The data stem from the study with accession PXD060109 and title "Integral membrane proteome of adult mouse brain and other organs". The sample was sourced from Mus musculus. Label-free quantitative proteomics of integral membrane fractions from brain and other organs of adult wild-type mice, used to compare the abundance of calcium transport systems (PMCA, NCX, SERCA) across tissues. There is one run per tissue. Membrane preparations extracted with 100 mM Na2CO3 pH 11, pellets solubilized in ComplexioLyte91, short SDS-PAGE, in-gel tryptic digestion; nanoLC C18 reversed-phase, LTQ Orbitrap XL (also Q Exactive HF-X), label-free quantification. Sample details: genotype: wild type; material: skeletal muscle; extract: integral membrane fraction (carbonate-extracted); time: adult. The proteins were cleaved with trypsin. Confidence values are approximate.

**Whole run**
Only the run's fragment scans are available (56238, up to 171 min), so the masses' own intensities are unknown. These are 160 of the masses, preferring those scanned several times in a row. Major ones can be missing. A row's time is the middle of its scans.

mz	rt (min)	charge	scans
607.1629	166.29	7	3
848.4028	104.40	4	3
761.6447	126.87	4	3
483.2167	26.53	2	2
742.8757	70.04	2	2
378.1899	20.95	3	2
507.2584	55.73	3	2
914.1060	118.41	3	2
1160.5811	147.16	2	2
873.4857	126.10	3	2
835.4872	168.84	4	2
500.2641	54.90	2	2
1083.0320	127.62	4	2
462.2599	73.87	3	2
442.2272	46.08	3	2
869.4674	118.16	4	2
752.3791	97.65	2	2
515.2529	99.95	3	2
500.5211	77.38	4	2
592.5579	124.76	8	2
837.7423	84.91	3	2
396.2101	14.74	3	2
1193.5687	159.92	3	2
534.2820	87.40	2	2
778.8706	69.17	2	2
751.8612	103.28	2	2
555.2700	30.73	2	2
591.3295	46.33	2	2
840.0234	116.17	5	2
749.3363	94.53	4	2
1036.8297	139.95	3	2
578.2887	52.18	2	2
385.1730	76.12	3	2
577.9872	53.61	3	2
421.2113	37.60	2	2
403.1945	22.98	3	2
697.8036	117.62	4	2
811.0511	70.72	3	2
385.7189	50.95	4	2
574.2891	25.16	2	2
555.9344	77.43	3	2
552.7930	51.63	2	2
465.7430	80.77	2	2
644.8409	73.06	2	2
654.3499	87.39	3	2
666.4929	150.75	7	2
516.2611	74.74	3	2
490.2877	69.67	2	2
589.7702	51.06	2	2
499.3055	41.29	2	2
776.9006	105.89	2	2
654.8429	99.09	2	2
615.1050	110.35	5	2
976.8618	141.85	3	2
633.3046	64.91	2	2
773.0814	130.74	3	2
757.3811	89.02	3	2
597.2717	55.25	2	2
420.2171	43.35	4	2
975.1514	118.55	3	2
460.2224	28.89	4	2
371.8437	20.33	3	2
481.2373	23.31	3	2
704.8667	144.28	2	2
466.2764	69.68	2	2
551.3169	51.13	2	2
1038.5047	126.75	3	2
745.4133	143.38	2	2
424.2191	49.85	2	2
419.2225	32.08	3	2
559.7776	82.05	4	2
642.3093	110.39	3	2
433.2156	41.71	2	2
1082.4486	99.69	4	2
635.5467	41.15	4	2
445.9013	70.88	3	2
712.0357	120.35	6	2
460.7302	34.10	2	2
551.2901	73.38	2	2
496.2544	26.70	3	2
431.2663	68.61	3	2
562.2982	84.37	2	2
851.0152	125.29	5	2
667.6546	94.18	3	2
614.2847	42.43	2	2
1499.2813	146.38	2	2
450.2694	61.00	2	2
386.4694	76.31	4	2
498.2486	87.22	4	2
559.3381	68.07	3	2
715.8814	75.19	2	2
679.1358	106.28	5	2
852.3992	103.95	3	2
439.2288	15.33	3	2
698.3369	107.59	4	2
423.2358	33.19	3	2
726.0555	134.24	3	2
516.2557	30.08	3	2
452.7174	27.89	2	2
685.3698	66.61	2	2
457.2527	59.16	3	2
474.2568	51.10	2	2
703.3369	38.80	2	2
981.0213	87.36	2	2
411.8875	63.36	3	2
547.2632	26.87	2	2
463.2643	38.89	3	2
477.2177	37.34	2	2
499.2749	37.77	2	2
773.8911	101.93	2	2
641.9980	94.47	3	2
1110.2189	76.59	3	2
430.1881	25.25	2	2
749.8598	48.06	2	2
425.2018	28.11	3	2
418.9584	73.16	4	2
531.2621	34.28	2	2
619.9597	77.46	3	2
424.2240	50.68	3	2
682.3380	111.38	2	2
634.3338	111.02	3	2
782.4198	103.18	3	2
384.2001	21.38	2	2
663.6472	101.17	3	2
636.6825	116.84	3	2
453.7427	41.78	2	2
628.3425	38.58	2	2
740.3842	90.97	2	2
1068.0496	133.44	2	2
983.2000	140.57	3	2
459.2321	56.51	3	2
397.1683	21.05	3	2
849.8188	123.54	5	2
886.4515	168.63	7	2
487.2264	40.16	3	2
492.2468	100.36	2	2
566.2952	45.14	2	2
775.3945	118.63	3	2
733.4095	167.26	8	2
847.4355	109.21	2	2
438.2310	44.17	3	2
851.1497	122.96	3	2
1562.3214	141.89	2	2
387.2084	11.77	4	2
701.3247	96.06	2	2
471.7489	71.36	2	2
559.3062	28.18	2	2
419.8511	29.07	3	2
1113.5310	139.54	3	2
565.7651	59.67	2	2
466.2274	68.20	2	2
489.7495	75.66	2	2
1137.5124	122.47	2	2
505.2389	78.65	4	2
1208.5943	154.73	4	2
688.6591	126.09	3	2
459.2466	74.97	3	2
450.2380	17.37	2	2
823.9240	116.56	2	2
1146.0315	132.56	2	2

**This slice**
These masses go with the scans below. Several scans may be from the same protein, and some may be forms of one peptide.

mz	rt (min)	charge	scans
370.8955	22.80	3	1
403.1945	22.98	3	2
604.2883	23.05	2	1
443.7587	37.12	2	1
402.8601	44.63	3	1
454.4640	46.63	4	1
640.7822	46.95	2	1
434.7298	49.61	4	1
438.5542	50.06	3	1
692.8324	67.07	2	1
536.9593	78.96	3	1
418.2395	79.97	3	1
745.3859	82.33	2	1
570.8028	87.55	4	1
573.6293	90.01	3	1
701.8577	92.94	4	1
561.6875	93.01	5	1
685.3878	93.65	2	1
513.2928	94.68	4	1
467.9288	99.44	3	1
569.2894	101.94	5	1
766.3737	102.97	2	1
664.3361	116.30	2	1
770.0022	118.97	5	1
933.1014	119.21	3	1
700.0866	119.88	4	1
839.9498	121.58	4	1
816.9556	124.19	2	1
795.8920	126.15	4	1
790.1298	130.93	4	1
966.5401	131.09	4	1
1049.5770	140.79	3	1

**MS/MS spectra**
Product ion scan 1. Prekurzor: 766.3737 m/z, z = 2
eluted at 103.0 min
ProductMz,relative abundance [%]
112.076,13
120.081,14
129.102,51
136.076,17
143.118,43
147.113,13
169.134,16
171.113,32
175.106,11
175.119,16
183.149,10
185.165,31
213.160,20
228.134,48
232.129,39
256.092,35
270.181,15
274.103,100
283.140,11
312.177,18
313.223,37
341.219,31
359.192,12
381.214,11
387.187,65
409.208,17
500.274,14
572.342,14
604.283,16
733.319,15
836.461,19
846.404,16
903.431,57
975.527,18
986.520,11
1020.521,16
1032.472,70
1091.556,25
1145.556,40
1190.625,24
Peak labels: imm(Y) (136.08), int. GL-CO (143.12), int. GL (171.11), y1+ (175.12), b3-H2O+ (256.09), b3+ (274.10), y2+ (312.18), a4+ (359.19), b4+ (387.19), b5+ (500.27), y4+ (604.28), y5+ (733.32), y6+ (846.40), y7+ (903.43), y8+ (1032.47), y9+ (1145.56)
Suggested sequence: (+27.99)-STGLIEGLEYEHR
Probability correct: 80%
Also possible: S(+27.99)TGLIEGLEYEHR - 5%
Same sequence; the site is what is uncertain.

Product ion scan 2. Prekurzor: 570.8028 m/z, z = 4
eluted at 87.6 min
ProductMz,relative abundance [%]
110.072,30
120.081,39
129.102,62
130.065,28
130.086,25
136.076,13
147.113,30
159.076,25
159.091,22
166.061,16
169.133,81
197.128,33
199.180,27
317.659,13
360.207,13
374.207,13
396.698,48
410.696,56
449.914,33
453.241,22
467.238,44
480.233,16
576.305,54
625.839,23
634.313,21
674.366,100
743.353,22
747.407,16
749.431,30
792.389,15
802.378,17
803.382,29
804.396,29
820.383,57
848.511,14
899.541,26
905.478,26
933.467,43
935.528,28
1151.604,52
Peak labels: imm(H) (110.07), imm(F) (120.08), y1-H2O+ (129.10), y1-NH3+ (130.09), y1+ (147.11), a2+ (159.08), imm(W) (159.09), int. PV-CO (169.13), int. PV (197.13), b6++ (317.66), b7++ (410.70), y12+++ (449.91), b8++ (467.24), b4+ (480.23), y10++ (576.31), y11++ (625.84), y12++ (674.37), y6+ (749.43), a7+ (792.39), b7-H2O+ (802.38), b7+ (820.38), a8+ (905.48), b8+ (933.47), y8+ (935.53), y10+ (1151.60)
Suggested sequence: DAHRPGWLPVSESVTRPTFK
Probability correct: 99%

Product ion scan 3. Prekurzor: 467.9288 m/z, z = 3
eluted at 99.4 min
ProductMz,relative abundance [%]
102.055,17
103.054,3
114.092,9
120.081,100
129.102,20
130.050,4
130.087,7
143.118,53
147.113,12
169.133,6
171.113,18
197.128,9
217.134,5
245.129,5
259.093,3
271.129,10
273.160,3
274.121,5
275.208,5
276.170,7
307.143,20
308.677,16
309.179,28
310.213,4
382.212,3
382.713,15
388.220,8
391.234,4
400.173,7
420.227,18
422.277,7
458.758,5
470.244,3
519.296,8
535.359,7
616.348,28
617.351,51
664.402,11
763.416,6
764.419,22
Peak labels: imm(F) (120.08), y1-H2O+ (129.10), y1-NH3+ (130.09), y1+ (147.11), y2-H2O+ (276.17), y3+ (391.23)
Suggested sequence: ANDQLKIDIPFK
Probability correct: 25%

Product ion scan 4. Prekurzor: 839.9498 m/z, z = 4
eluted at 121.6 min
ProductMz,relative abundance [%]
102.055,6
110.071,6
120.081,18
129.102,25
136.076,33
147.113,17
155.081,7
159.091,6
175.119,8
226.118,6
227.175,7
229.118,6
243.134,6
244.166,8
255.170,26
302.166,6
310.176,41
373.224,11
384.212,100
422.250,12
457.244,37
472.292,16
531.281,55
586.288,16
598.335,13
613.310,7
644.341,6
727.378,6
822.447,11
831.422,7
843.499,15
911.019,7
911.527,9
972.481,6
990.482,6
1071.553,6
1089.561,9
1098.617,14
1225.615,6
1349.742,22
Peak labels: imm(F) (120.08), y1-H2O+ (129.10), imm(Y) (136.08), y1+ (147.11), int. PFK (373.22), y8++ (422.25), int. PFKV (472.29), y12++ (598.34), b7+ (644.34), b8-H2O+ (727.38), y8+ (843.50), y18++ (911.02), y18++ isotope (911.53), b11-H2O+ (972.48), b11+ (990.48), b12-H2O+ (1071.55), b12+ (1089.56), y11+ (1098.62), y14+ (1349.74)
Suggested sequence: YGVGPGITSASVVANYPFKVPGPPGTPQVTAVTK
Probability correct: 90%

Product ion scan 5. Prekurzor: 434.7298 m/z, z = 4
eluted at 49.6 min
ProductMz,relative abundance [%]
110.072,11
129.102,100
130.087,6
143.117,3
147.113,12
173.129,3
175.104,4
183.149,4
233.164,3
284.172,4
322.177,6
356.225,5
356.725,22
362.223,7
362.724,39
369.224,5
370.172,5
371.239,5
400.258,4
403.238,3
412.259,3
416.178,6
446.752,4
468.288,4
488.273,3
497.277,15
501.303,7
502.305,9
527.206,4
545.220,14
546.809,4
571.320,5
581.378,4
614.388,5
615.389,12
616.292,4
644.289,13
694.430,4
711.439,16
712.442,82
Peak labels: imm(H) (110.07), y1-H2O+ (129.10), y1-NH3+ (130.09), y1+ (147.11), y2+ (284.17), y7++ (403.24), b4+ (416.18), y8++ (446.75), y4+ (468.29), y9-H2O++ (488.27), y9++ (497.28), b5-H2O+ (527.21), b5+ (545.22), y10++ (546.81), y5+ (581.38), a6+ (616.29), b6+ (644.29)
Suggested sequence: KGDDEVVTSSHLAIHK
Probability correct: 99%

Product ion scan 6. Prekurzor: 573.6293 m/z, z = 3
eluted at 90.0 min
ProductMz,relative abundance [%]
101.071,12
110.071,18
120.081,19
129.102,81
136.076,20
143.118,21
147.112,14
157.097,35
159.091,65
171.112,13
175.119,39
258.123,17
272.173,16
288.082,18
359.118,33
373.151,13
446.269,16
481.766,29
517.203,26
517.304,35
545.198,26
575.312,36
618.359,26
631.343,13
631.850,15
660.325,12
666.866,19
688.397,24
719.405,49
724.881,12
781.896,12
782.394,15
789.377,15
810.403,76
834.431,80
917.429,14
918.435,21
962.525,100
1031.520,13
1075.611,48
Peak labels: a2+ (129.10), b2+ (157.10), imm(W) (159.09), y1+ (175.12), int. AW (258.12), int. GDD (288.08), int. GDDA (359.12), int. DAW (373.15), y9++ (481.77), y5+ (517.30), y6+ (618.36), y11++ (631.34), y11++ isotope (631.85), y12++ (666.87), y7+ (719.41), y14++ (781.90), y14++ isotope (782.39), y15++ (810.40), y8+ (834.43), y9+ (962.53), y10+ (1075.61)
Suggested sequence: VGDDAWIKDTTGTALR
Probability correct: 99%

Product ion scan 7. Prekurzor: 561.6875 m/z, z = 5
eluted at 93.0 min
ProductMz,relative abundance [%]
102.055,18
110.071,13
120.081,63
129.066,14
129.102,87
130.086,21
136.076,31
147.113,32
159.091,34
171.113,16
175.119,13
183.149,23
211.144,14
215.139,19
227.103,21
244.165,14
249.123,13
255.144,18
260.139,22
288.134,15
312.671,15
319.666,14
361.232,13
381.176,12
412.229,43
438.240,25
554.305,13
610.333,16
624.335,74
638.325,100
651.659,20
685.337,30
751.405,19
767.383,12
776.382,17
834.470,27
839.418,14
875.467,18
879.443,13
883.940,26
Peak labels: imm(E) (102.06), imm(F) (120.08), y1-H2O+ (129.10), y1-NH3+ (130.09), y1+ (147.11), imm(W) (159.09), int. IT (215.14), int. PE (227.10), int. FT (249.12), b5++ (255.14), int. TW-CO (260.14), int. TW (288.13), b6++ (319.67), b4+ (412.23), y9++ (554.31), a6+ (610.33), b6+ (638.33), y16+++ (651.66), y17+++ (685.34), b7+ (751.41), y13-H2O++ (767.38), y13++ (776.38), y15++ (883.94)
Suggested sequence: GRPTPEITWSKEEGEFTDKVQIEK
Probability correct: 90%

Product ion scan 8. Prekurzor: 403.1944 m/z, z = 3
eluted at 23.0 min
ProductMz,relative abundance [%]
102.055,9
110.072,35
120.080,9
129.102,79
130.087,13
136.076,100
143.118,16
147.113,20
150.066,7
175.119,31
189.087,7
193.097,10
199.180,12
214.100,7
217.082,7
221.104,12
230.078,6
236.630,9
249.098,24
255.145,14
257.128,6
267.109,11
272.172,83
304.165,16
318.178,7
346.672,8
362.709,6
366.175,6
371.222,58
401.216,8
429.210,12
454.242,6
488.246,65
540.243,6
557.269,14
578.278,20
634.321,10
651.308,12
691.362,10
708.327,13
Peak labels: imm(E) (102.06), imm(Y) (136.08), y1+ (175.12), int. SE-CO (189.09), int. SE (217.08), int. ND (230.08), y2-NH3+ (255.15), y2+ (272.17), y3+ (401.22), b4+ (429.21), y4+ (488.25), b6-NH3+ (540.24), b6+ (557.27), y5+ (651.31), y6+ (708.33)
Suggested sequence: AKNDAGYSEPR
Probability correct: 99%

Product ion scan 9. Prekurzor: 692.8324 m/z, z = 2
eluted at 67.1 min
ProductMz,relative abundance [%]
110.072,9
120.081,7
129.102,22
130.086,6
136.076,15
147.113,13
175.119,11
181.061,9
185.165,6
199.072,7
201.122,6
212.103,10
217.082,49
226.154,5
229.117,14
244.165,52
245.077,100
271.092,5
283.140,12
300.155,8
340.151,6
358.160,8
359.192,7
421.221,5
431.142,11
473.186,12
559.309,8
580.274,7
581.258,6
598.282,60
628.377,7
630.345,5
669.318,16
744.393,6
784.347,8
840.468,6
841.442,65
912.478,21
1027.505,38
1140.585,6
Peak labels: y1-H2O+ (129.10), y1-NH3+ (130.09), y1+ (147.11), int. SL (201.12), int. PN (212.10), a2+ (217.08), y2-H2O+ (226.15), int. ID (229.12), y2+ (244.17), b2+ (245.08), int. APN (283.14), int. IDA (300.16), b3-H2O+ (340.15), b3+ (358.16), y3+ (359.19), y8++ (421.22), b4+ (473.19), y5+ (559.31), int. PNASLD (598.28), y6+ (630.35), y7+ (744.39), y8+ (841.44), y9+ (912.48), y10+ (1027.51), y11+ (1140.59)
Suggested sequence: DEIDAPNASLDPK
Probability correct: 99%

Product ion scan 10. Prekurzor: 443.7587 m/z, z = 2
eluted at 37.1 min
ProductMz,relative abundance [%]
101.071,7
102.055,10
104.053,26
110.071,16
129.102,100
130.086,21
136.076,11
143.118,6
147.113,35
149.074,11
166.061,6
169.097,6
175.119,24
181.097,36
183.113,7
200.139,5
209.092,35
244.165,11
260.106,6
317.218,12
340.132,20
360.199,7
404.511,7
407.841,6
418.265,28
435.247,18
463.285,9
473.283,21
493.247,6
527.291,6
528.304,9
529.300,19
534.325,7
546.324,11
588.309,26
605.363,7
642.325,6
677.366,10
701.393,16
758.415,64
Peak labels: b2-NH3+ (169.10), y1+ (175.12), y3+ (360.20), p-NH3++ (435.25), y4+ (473.28), y5+ (588.31), y6+ (701.39), y7+ (758.42)
Suggested sequence: KGIDLANR
Probability correct: 99%

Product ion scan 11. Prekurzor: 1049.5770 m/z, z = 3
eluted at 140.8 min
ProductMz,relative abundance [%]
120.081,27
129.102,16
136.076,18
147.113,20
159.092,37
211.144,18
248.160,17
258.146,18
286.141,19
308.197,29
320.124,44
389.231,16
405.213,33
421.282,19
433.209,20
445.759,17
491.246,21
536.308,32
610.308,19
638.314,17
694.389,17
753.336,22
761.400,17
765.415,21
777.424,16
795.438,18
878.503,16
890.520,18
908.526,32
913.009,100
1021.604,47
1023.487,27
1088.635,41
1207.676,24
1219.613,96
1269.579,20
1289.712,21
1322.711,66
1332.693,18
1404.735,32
Peak labels: y1-H2O+ (129.10), imm(Y) (136.08), y1+ (147.11), imm(W) (159.09), int. PL (211.14), y2-H2O+ (258.15), int. IDG (286.14), int. PPL (308.20), int. PPLI (421.28), b9-H2O++ (445.76), y9-NH3++ (536.31), b7+ (694.39), y6+ (765.42), b8-H2O+ (777.42), b8+ (795.44), y7+ (878.50), b9+ (908.53), y17++ (913.01), b10+ (1021.60), y9+ (1088.64), b11+ (1207.68), y12+ (1289.71), b12+ (1322.71), y13+ (1404.74)
Suggested sequence: HVSLGTVTLLWDPPLIDGGSPIINYVIEK
Probability correct: 90%
Further peaks fit a co-eluting peptide: FDGILGMGYPHISVNNVLPVFDNLMQQK, charge 3, m/z 1049.53; its peaks: b3+ (320.12), b4+ (433.21), y6+ (761.40), y8+ (1023.49), y10+ (1219.61), y11+ (1332.69)

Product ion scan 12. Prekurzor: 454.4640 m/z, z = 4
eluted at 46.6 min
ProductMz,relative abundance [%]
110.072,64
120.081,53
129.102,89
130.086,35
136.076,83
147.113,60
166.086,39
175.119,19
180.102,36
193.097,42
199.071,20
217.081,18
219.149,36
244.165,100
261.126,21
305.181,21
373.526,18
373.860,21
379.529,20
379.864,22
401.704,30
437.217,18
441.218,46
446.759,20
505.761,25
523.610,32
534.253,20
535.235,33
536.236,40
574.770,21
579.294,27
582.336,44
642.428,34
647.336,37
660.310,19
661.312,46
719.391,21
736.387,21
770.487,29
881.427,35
Peak labels: imm(H) (110.07), y1-H2O+ (129.10), y1-NH3+ (130.09), imm(Y) (136.08), y1+ (147.11), y2+ (244.17), y7++ (441.22), b5+ (536.24), y7+ (881.43)
Suggested sequence: IGYSDPSDVPDKHC(+57.02)PK
Probability correct: 90%

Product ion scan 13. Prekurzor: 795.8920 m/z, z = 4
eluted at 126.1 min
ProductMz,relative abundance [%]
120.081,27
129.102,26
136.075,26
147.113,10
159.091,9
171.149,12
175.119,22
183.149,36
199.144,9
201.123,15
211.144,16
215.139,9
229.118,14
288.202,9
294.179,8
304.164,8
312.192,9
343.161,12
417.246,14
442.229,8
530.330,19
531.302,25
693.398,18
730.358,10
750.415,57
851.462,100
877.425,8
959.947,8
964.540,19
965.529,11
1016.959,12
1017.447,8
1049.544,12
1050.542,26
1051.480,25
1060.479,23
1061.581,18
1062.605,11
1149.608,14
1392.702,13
Peak labels: imm(F) (120.08), imm(Y) (136.08), imm(W) (159.09), y1+ (175.12), int. PI-CO (183.15), int. PI (211.14), int. IT (215.14), int. PIT-H2O (294.18), y2+ (304.16), int. PIT (312.19), y3+ (417.25), y4+ (530.33), y9++ (531.30), y5+ (693.40), b6+ (730.36), y6+ (750.42), y7+ (851.46), b7+ (877.43), b16++ (959.95), y8+ (964.54), b18++ (1016.96), b19-H2O++ (1051.48), b19++ (1060.48)
Suggested sequence: VNKDC(+57.02)IFVAWDRPDSDGGSPITGYLIER
Probability correct: 90%

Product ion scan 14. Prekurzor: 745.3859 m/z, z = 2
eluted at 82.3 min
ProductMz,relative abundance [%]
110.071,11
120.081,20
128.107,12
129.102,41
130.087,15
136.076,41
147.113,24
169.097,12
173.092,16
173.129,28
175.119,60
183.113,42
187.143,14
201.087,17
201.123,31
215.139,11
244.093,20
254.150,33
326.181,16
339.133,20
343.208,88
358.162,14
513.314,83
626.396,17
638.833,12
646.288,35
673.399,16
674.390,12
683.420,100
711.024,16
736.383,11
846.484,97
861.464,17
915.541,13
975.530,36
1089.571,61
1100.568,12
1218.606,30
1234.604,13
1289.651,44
Peak labels: imm(Y) (136.08), int. PA (169.10), int. TA (173.09), a2+ (173.13), y1+ (175.12), b2-H2O+ (183.11), int. AE (201.09), b2+ (201.12), int. EN (244.09), b3-H2O+ (254.15), y3-NH3+ (326.18), y3+ (343.21), y5+ (513.31), y6+ (626.40), y7+ (683.42), p-H2O++ (736.38), y8+ (846.48), y9+ (975.53), y10+ (1089.57), y11+ (1218.61), y12+ (1289.65)
Suggested sequence: VTAENEYGIGLPAR
Probability correct: 99%

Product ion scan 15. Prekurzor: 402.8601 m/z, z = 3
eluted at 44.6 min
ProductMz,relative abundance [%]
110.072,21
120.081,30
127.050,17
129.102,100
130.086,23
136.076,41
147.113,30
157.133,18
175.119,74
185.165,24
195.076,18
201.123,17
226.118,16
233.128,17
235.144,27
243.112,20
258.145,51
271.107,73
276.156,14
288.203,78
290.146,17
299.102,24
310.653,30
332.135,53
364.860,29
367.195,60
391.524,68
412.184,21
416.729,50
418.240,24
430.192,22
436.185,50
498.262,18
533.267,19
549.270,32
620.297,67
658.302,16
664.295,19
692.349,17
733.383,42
Peak labels: y1-H2O+ (129.10), y1-NH3+ (130.09), y1+ (147.11), y2-H2O+ (258.15), y2+ (276.16), b4-H2O+ (412.18), b4+ (430.19), y3+ (436.19), y4+ (549.27), b6+ (658.30), y5+ (664.30)
Suggested sequence: GDKELDLC(+57.02)EK
Probability correct: 99%
Further peaks fit a co-eluting peptide: NPYVLSDKDR, charge 3, m/z 402.88; its peaks: y1+ (175.12), y2+ (290.15), y3+ (418.24), y4+ (533.27), y5+ (620.30), y6+ (733.38)

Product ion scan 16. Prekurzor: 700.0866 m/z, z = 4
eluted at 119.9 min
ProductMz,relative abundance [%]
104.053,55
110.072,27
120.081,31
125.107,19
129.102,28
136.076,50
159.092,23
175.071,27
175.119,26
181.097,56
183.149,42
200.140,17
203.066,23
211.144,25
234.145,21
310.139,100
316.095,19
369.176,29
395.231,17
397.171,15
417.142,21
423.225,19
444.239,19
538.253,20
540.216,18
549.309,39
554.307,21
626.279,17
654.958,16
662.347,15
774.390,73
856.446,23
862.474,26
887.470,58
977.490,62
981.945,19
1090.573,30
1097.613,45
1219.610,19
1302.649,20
Peak labels: imm(M) (104.05), imm(H) (110.07), imm(Y) (136.08), imm(W) (159.09), a2+ (175.07), y1+ (175.12), int. PL-CO (183.15), b2+ (203.07), int. PL (211.14), b3-H2O+ (316.10), b4-H2O+ (417.14), y7++ (444.24), int. SWHE (540.22), y9++ (549.31), y4+ (554.31), y6+ (774.39), y7+ (887.47), y9+ (1097.61)
Suggested sequence: DSMTISWHEPLSDGGSPILGYHIER
Probability correct: 90%

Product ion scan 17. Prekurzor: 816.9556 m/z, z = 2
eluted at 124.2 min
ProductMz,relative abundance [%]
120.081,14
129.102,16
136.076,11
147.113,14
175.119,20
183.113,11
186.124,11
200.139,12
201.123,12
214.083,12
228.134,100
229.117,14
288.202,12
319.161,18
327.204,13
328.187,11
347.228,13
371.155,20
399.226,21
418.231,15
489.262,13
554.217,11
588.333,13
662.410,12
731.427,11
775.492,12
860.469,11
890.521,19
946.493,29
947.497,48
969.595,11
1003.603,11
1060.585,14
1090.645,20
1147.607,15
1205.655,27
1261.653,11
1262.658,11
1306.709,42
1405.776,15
Peak labels: y1-H2O+ (129.10), y1+ (147.11), int. VT-H2O (183.11), a2+ (200.14), int. VT (201.12), b2+ (228.13), int. LD (229.12), b3+ (327.20), y3+ (347.23), y6+ (662.41), y7+ (775.49), y8+ (890.52), y9+ (1003.60), y10+ (1090.65), y11+ (1205.66), y12+ (1306.71), y13+ (1405.78)
Suggested sequence: INVTDSLDLTTLSIK
Probability correct: 99%

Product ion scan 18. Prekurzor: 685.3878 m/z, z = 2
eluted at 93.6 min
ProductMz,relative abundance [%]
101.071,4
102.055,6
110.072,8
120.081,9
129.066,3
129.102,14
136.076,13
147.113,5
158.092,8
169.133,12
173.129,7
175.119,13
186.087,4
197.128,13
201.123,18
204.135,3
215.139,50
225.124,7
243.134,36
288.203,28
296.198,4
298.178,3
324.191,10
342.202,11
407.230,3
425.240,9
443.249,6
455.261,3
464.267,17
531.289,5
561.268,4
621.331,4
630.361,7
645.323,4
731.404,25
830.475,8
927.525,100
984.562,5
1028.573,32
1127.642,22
Peak labels: imm(Q) (101.07), a1+ (102.06), y1-NH3+ (158.09), int. PV-CO (169.13), int. VT-CO (173.13), y1+ (175.12), int. PV (197.13), int. VT (201.12), a2+ (215.14), b2-H2O+ (225.12), b2+ (243.13), y2+ (288.20), int. VTP (298.18), b3-H2O+ (324.19), b3+ (342.20), y7-NH3++ (407.23), b4-H2O+ (425.24), b4+ (443.25), y8-H2O++ (455.26), y8++ (464.27), y4+ (531.29), y5+ (630.36), y6+ (731.40), y7+ (830.48), y8+ (927.53), y9+ (1028.57), y10+ (1127.64)
Suggested sequence: EIVTPVTVQDLR
Probability correct: 99%

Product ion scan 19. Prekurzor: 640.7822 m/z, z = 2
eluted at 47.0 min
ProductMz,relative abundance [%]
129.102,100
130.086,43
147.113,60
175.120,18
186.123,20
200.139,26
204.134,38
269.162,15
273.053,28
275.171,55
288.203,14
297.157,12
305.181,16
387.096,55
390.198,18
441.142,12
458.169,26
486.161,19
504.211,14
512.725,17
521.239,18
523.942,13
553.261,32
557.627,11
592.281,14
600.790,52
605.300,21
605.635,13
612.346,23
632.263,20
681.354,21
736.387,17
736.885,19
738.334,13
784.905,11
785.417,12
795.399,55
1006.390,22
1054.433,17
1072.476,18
Peak labels: y1-H2O+ (129.10), y1-NH3+ (130.09), y1+ (147.11), y2-H2O+ (186.12), y2+ (204.13), b2+ (273.05), y3+ (275.17), b3+ (387.10), y4+ (390.20), a4+ (458.17), b4+ (486.16), y5+ (553.26), p-NH3++ (632.26), y6+ (681.35), y7+ (795.40), b8+ (1006.39)
Suggested sequence: C(+39.99)ENVNKYDAGK
Probability correct: 75%

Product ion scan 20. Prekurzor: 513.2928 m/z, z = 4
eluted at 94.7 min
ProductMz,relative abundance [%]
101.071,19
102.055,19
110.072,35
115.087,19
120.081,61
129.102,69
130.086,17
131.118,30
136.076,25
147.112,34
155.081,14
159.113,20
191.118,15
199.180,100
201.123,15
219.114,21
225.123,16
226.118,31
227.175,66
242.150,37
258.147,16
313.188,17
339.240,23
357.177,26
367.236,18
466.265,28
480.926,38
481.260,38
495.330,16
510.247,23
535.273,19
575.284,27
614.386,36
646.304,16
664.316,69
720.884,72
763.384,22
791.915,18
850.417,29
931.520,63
Peak labels: imm(Q) (101.07), imm(E) (102.06), imm(H) (110.07), imm(F) (120.08), y1-H2O+ (129.10), y1-NH3+ (130.09), imm(Y) (136.08), y1+ (147.11), int. PG (155.08), a2+ (199.18), int. PQ (226.12), b2+ (227.18), int. LQ (242.15), y2-H2O+ (258.15), int. LQA (313.19), int. PLK (339.24), y8++ (466.27), y12+++ (480.93), y12+++ isotope (481.26), int. PQFH (510.25), y5+ (614.39), int. PQFHPG (664.32), y12++ (720.88), y14++ (791.92), y8+ (931.52)
Suggested sequence: LLLQAAPQFHPGYPLKEK
Probability correct: 90%

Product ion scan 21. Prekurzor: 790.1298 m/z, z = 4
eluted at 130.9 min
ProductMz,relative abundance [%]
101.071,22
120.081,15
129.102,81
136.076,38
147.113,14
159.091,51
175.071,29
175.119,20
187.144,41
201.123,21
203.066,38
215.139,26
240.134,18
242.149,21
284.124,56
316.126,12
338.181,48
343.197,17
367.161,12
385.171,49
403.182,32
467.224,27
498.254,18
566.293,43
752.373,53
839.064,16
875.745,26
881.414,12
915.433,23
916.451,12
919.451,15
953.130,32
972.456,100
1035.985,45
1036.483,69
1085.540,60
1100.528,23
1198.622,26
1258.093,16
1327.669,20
Peak labels: imm(Q) (101.07), imm(Y) (136.08), imm(W) (159.09), a2+ (175.07), y1+ (175.12), int. TL-CO (187.14), int. VT (201.12), b2+ (203.07), int. TL (215.14), int. LQ (242.15), b3-H2O+ (284.12), int. WE (316.13), y2+ (338.18), int. TLQ (343.20), b4-H2O+ (385.17), b4+ (403.18), y3+ (467.22), b5-H2O+ (498.25), y4+ (566.29), y5+ (752.37), y21+++ (881.41), y6+ (915.43), y7+ (972.46), y17++ (1035.99), y17++ isotope (1036.48), y8+ (1085.54), y9+ (1198.62), y10+ (1327.67)
Suggested sequence: DSVTLQWEKPEC(+57.02)DGGKEILGYWVEYR
Probability correct: 99%

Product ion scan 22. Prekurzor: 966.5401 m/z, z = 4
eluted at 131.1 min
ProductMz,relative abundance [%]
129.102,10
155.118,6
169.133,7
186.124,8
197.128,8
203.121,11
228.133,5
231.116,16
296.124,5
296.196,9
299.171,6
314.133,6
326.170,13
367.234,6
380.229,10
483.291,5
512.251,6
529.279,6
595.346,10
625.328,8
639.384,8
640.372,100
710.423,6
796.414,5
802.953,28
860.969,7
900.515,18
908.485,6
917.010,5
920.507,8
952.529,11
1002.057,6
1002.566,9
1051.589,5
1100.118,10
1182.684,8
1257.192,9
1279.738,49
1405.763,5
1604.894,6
Peak labels: int. PV-CO (169.13), int. GK (186.12), int. PV (197.13), a2+ (203.12), int. IN (228.13), b2+ (231.12), int. PSE-H2O (296.12), int. PVV (296.20), int. AIN (299.17), int. PSE (314.13), int. EPV (326.17), int. PVVA (367.23), int. PPGK (380.23), b5-NH3+ (512.25), b5+ (529.28), int. PVVALD (595.35), y12++ (640.37), y15++ (802.95), y8+ (900.52), y17++ (917.01), y18++ (952.53), y19++ (1002.06), y19++ isotope (1002.57), y20++ (1051.59), y21++ (1100.12), y11+ (1182.68), y12+ (1279.74), y15+ (1604.89)
Suggested sequence: VMAINLAGVGKPSLPSEPVVALDPIDPPGKPEVISVTR
Probability correct: 90%

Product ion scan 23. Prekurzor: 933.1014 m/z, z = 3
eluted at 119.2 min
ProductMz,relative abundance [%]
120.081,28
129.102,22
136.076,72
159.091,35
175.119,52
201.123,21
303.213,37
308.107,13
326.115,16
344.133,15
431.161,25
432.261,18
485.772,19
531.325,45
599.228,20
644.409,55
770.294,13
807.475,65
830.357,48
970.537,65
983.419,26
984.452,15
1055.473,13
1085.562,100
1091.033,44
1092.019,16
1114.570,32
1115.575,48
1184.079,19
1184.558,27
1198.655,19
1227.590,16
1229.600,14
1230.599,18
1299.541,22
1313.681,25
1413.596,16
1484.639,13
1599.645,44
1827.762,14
Peak labels: imm(Y) (136.08), imm(W) (159.09), y1+ (175.12), int. SL (201.12), y2+ (303.21), b3-H2O+ (326.12), b3+ (344.13), b4+ (431.16), y3+ (432.26), y7++ (485.77), y4+ (531.33), b5-H2O+ (599.23), y5+ (644.41), y6+ (807.48), b7+ (830.36), y7+ (970.54), b9+ (1055.47), y8+ (1085.56), y19++ (1091.03), y20++ (1184.08), y9+ (1198.66), y21++ (1227.59), b11+ (1299.54), y10+ (1313.68), b13+ (1413.60), b14+ (1484.64), b15+ (1599.65), b17+ (1827.76)
Suggested sequence: C(+39.99)SLSWGRPQEDGGADIDYYIVEKR
Probability correct: 70%

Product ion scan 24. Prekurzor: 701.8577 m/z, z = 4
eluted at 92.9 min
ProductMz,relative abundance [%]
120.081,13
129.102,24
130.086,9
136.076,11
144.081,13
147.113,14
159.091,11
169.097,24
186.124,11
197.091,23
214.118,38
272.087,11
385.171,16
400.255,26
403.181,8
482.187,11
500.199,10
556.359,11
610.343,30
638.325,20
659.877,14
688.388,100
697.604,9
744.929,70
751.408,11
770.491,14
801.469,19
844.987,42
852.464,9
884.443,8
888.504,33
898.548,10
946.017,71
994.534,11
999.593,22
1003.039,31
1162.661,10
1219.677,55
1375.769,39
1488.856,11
Same neutral mass as scan 7, in a different charge state and at about the same time. Shared peaks include scan 7's b6+, b7+ and y1+.
Peak labels: imm(F) (120.08), y1-H2O+ (129.10), y1-NH3+ (130.09), y1+ (147.11), imm(W) (159.09), b6+ (638.33), p-NH3++++ (697.60), b7+ (751.41), b8+ (852.46)
Suggested sequence: GRPTPEITWSKEEGEFTDKVQIEK
Probability correct: 60%

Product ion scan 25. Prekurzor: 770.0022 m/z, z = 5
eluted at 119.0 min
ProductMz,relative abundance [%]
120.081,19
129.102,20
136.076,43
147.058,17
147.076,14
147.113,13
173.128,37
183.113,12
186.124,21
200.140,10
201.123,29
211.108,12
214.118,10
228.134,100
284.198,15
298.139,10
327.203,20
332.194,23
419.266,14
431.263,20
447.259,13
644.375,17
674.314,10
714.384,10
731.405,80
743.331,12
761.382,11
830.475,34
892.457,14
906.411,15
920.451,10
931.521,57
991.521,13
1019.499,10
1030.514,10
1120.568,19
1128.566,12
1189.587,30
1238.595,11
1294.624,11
Relative to scan 17, this peptide measures about 2213.08 Da heavier. Shared peaks include that scan's b2+, b3+ and y1+.
Peak labels: y1-H2O+ (129.10), imm(Y) (136.08), y1+ (147.11), int. VT-CO (173.13), int. VT-H2O (183.11), int. NV-CO (186.12), a2+ (200.14), int. VT (201.12), b2-NH3+ (211.11), int. NV (214.12), b2+ (228.13), b3+ (327.20), y3+ (332.19), y4+ (431.26), y6+ (644.38), y7-NH3+ (714.38), y7+ (731.41), y8+ (830.48), y9+ (931.52), b18++ (991.52)
Suggested sequence: INVTDSLDLTTLSIKETHKDDGGQYGITVSNVVGQK
Probability correct: 90%

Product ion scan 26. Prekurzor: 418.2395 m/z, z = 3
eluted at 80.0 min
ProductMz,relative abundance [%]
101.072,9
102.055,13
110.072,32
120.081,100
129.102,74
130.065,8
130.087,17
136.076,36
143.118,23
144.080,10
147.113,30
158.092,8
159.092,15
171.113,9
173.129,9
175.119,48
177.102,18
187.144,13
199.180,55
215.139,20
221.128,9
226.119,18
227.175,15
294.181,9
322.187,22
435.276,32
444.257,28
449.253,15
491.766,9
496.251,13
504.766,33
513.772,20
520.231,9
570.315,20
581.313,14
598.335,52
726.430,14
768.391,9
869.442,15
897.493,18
Peak labels: imm(E) (102.06), imm(F) (120.08), imm(Y) (136.08), y1-NH3+ (158.09), y1+ (175.12), a2+ (199.18), b2+ (227.18), y2+ (322.19), y3+ (435.28), y7++ (449.25), y8-H2O++ (504.77), y8++ (513.77), y9++ (570.32), y4-NH3+ (581.31), y4+ (598.34), y5+ (726.43), y7+ (897.49)
Suggested sequence: LLEGNKYIFR
Probability correct: 99%

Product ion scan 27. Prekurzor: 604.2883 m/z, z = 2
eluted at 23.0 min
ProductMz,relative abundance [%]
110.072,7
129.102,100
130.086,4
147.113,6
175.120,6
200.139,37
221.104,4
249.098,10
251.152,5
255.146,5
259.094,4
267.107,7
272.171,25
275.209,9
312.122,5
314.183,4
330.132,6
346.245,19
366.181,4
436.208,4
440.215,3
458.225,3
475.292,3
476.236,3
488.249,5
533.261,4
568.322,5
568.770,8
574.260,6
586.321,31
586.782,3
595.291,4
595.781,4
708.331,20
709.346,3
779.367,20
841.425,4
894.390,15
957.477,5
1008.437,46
The same neutral mass as scan 8, in a different charge state and at about the same time. Shared peaks include scan 8's y1+, y2+, y4+ and y6+.
Peak labels: y1+ (175.12), b2+ (200.14), y2-NH3+ (255.15), y2+ (272.17), b3+ (314.18), y4+ (488.25), y10++ (568.77), p-NH3++ (595.78), y6+ (708.33), y7+ (779.37), y8+ (894.39), y9+ (1008.44)
Suggested sequence: AKNDAGYSEPR
Probability correct: 99%

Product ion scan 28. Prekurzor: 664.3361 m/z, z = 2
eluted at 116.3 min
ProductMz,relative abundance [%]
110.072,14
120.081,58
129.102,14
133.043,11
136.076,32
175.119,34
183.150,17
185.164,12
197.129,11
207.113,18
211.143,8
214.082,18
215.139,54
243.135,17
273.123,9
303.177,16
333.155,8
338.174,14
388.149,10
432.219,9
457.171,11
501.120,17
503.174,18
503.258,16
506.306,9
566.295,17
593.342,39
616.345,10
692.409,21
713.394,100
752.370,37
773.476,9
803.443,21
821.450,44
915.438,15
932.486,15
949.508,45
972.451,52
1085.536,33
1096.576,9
Relative to scan 21, the neutral mass is about 1829.83 Da lighter. The peaks in common include that scan's y1+, y4+, y5+, y6+, y7+ and y8+.
Peak labels: imm(Y) (136.08), y1+ (175.12), a2+ (215.14), b2+ (243.14), y4+ (566.30), y5+ (752.37), y6+ (915.44), y7+ (972.45), y8+ (1085.54)
Suggested sequence: EILGYWVEYR
Probability correct: 99%

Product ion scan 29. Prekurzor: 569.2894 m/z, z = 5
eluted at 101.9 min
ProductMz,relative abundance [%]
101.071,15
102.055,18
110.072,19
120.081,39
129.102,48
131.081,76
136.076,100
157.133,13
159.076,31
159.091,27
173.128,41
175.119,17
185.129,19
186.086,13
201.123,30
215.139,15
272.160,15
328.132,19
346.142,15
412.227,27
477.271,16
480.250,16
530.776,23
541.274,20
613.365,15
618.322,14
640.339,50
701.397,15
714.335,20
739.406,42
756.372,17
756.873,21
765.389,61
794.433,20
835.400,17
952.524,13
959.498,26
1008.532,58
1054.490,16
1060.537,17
Peak labels: imm(Q) (101.07), imm(E) (102.06), imm(H) (110.07), y1-H2O+ (129.10), a2+ (131.08), imm(Y) (136.08), int. LA-CO (157.13), b2+ (159.08), imm(W) (159.09), int. SL-CO (173.13), int. LA (185.13), int. SL (201.12), int. IT (215.14), int. ASL (272.16), y3+ (412.23), y8++ (480.25), y9++ (530.78), y4+ (541.27), y5+ (640.34), b14++ (714.34), y6+ (739.41), y14++ (765.39), b16++ (835.40), y8+ (959.50), y9+ (1060.54)
Suggested sequence: SASLAWGKPHYDGGLEITGYVVEHQK
Probability correct: 90%

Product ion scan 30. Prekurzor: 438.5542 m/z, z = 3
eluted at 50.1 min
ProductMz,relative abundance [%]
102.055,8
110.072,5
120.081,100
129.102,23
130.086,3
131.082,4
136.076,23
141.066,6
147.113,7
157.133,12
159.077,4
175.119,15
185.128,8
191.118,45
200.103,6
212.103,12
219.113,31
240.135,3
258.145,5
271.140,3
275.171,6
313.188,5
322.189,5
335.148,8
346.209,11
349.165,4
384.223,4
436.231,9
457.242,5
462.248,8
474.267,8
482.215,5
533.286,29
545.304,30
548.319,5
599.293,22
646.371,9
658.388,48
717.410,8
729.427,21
Peak labels: imm(E) (102.06), imm(F) (120.08), imm(Y) (136.08), y1+ (175.12), y2+ (322.19), y3+ (436.23), y4+ (599.29)
Suggested sequence: LKENTEYNFR
Probability correct: 75%
Further peaks fit a co-eluting peptide: FALAQAQK, charge 2, m/z 438.75; its peaks: y1+ (147.11), b2+ (219.11), y2+ (275.17), y3+ (346.21), y4+ (474.27), y5+ (545.30), y6+ (658.39), y7+ (729.43)

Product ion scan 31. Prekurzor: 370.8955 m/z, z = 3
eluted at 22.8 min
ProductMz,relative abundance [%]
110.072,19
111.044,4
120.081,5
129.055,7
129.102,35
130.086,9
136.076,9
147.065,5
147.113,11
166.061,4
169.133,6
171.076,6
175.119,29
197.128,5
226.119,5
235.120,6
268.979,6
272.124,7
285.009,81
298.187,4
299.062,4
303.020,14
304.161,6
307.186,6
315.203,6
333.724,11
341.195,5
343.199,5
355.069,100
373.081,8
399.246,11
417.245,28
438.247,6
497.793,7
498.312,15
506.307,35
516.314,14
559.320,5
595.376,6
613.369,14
Peak labels: y1+ (175.12), b5++ (298.19), y2+ (304.16), y5++ (307.19), int. NRK (399.25), y3+ (417.25), y8-NH3++ (497.79), b4+ (498.31), y8++ (506.31), y4+ (516.31), y5+ (613.37)
Suggested sequence: VNRKPVIER
Probability correct: 99%

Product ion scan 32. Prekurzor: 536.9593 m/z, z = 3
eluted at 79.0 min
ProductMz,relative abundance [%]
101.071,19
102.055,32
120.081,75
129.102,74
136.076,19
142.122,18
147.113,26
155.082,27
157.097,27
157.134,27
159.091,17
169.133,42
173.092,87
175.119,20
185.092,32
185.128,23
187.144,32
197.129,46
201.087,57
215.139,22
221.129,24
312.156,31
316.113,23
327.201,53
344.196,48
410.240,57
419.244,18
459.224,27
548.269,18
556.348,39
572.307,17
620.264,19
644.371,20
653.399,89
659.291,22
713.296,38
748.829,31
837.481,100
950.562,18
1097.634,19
Peak labels: imm(E) (102.06), imm(F) (120.08), y1-H2O+ (129.10), y1+ (147.11), int. PS-CO (157.10), int. PV-CO (169.13), a2+ (173.09), int. PS (185.09), int. PV (197.13), b2+ (201.09), int. DPV (312.16), b3+ (316.11), y6++ (327.20), int. PVF (344.20), y8-H2O++ (410.24), y8++ (419.24), int. DPVF (459.22), y5+ (556.35), y6+ (653.40), b6+ (659.29), y8+ (837.48), y9+ (950.56), y10+ (1097.63)
Suggested sequence: AEDPVFLPSPPSKPK
Probability correct: 99%

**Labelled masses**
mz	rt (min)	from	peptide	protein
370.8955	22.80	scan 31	VNRKPVIER	Ttn
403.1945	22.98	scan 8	AKNDAGYSEPR	Ttn
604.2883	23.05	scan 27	AKNDAGYSEPR	Ttn
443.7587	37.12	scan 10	KGIDLANR	Ttn
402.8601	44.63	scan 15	GDKELDLC(+57.02)EK	Ttn
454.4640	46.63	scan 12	IGYSDPSDVPDKHC(+57.02)PK	Ttn
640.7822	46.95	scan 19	C(+39.99)ENVNKYDAGK (uncertain)	Ttn, if the peptide is right
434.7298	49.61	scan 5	KGDDEVVTSSHLAIHK	Ttn
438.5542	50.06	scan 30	LKENTEYNFR (uncertain)	Ttn, if the peptide is right
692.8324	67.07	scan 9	DEIDAPNASLDPK	Ttn
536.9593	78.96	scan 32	AEDPVFLPSPPSKPK	Ttn
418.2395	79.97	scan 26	LLEGNKYIFR	Ttn
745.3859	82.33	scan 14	VTAENEYGIGLPAR	Ttn
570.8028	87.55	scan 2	DAHRPGWLPVSESVTRPTFK	Ttn
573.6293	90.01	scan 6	VGDDAWIKDTTGTALR	Ttn
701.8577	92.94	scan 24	GRPTPEITWSKEEGEFTDKVQIEK (uncertain)	Ttn, if the peptide is right
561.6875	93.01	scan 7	GRPTPEITWSKEEGEFTDKVQIEK	Ttn
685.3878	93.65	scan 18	EIVTPVTVQDLR	Ttn
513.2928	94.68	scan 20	LLLQAAPQFHPGYPLKEK	Ttn
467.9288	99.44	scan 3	ANDQLKIDIPFK (only a guess)	Ttn, if the peptide is right
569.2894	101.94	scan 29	SASLAWGKPHYDGGLEITGYVVEHQK	Ttn
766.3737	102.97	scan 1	(+27.99)-STGLIEGLEYEHR (site uncertain)	Ttn
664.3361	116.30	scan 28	EILGYWVEYR	Ttn
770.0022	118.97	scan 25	INVTDSLDLTTLSIKETHKDDGGQYGITVSNVVGQK	Ttn
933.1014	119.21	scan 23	C(+39.99)SLSWGRPQEDGGADIDYYIVEKR (uncertain)	Ttn, if the peptide is right
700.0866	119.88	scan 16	DSMTISWHEPLSDGGSPILGYHIER	Ttn
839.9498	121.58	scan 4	YGVGPGITSASVVANYPFKVPGPPGTPQVTAVTK	Ttn
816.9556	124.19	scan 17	INVTDSLDLTTLSIK	Ttn
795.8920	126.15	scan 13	VNKDC(+57.02)IFVAWDRPDSDGGSPITGYLIER	Ttn
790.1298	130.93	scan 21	DSVTLQWEKPEC(+57.02)DGGKEILGYWVEYR	Ttn
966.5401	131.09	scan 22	VMAINLAGVGKPSLPSEPVVALDPIDPPGKPEVISVTR	Ttn
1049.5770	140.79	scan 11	HVSLGTVTLLWDPPLIDGGSPIINYVIEK	Ttn

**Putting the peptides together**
- Scans 1, 2, 4, 5, 6, 7, 8, 9, 10, 11, 12, 13, 14, 15, 16, 17, 18, 20, 21, 22, 25, 26, 27, 28, 29, 31 and 32: 26 peptides of Titin (Ttn, A2ASS6). These scans cover residues 20723-20738, 20892-20919, 21326-21334, 21459-21474, 22039-22076, 22477-22518, 23028-23086, 24896-24909, 25065-25100, 25572-25581, 25839-25862, 26489-26501, 27866-27880, 29165-29193, 30409-30419, 30873-30882, 31272-31279, 31511-31522, 31662-31681, 31782-31794, 32234-32259 and 32409-32426 of its 35213 residues. Scans 3, 19, 23, 24 and 30 may belong here too.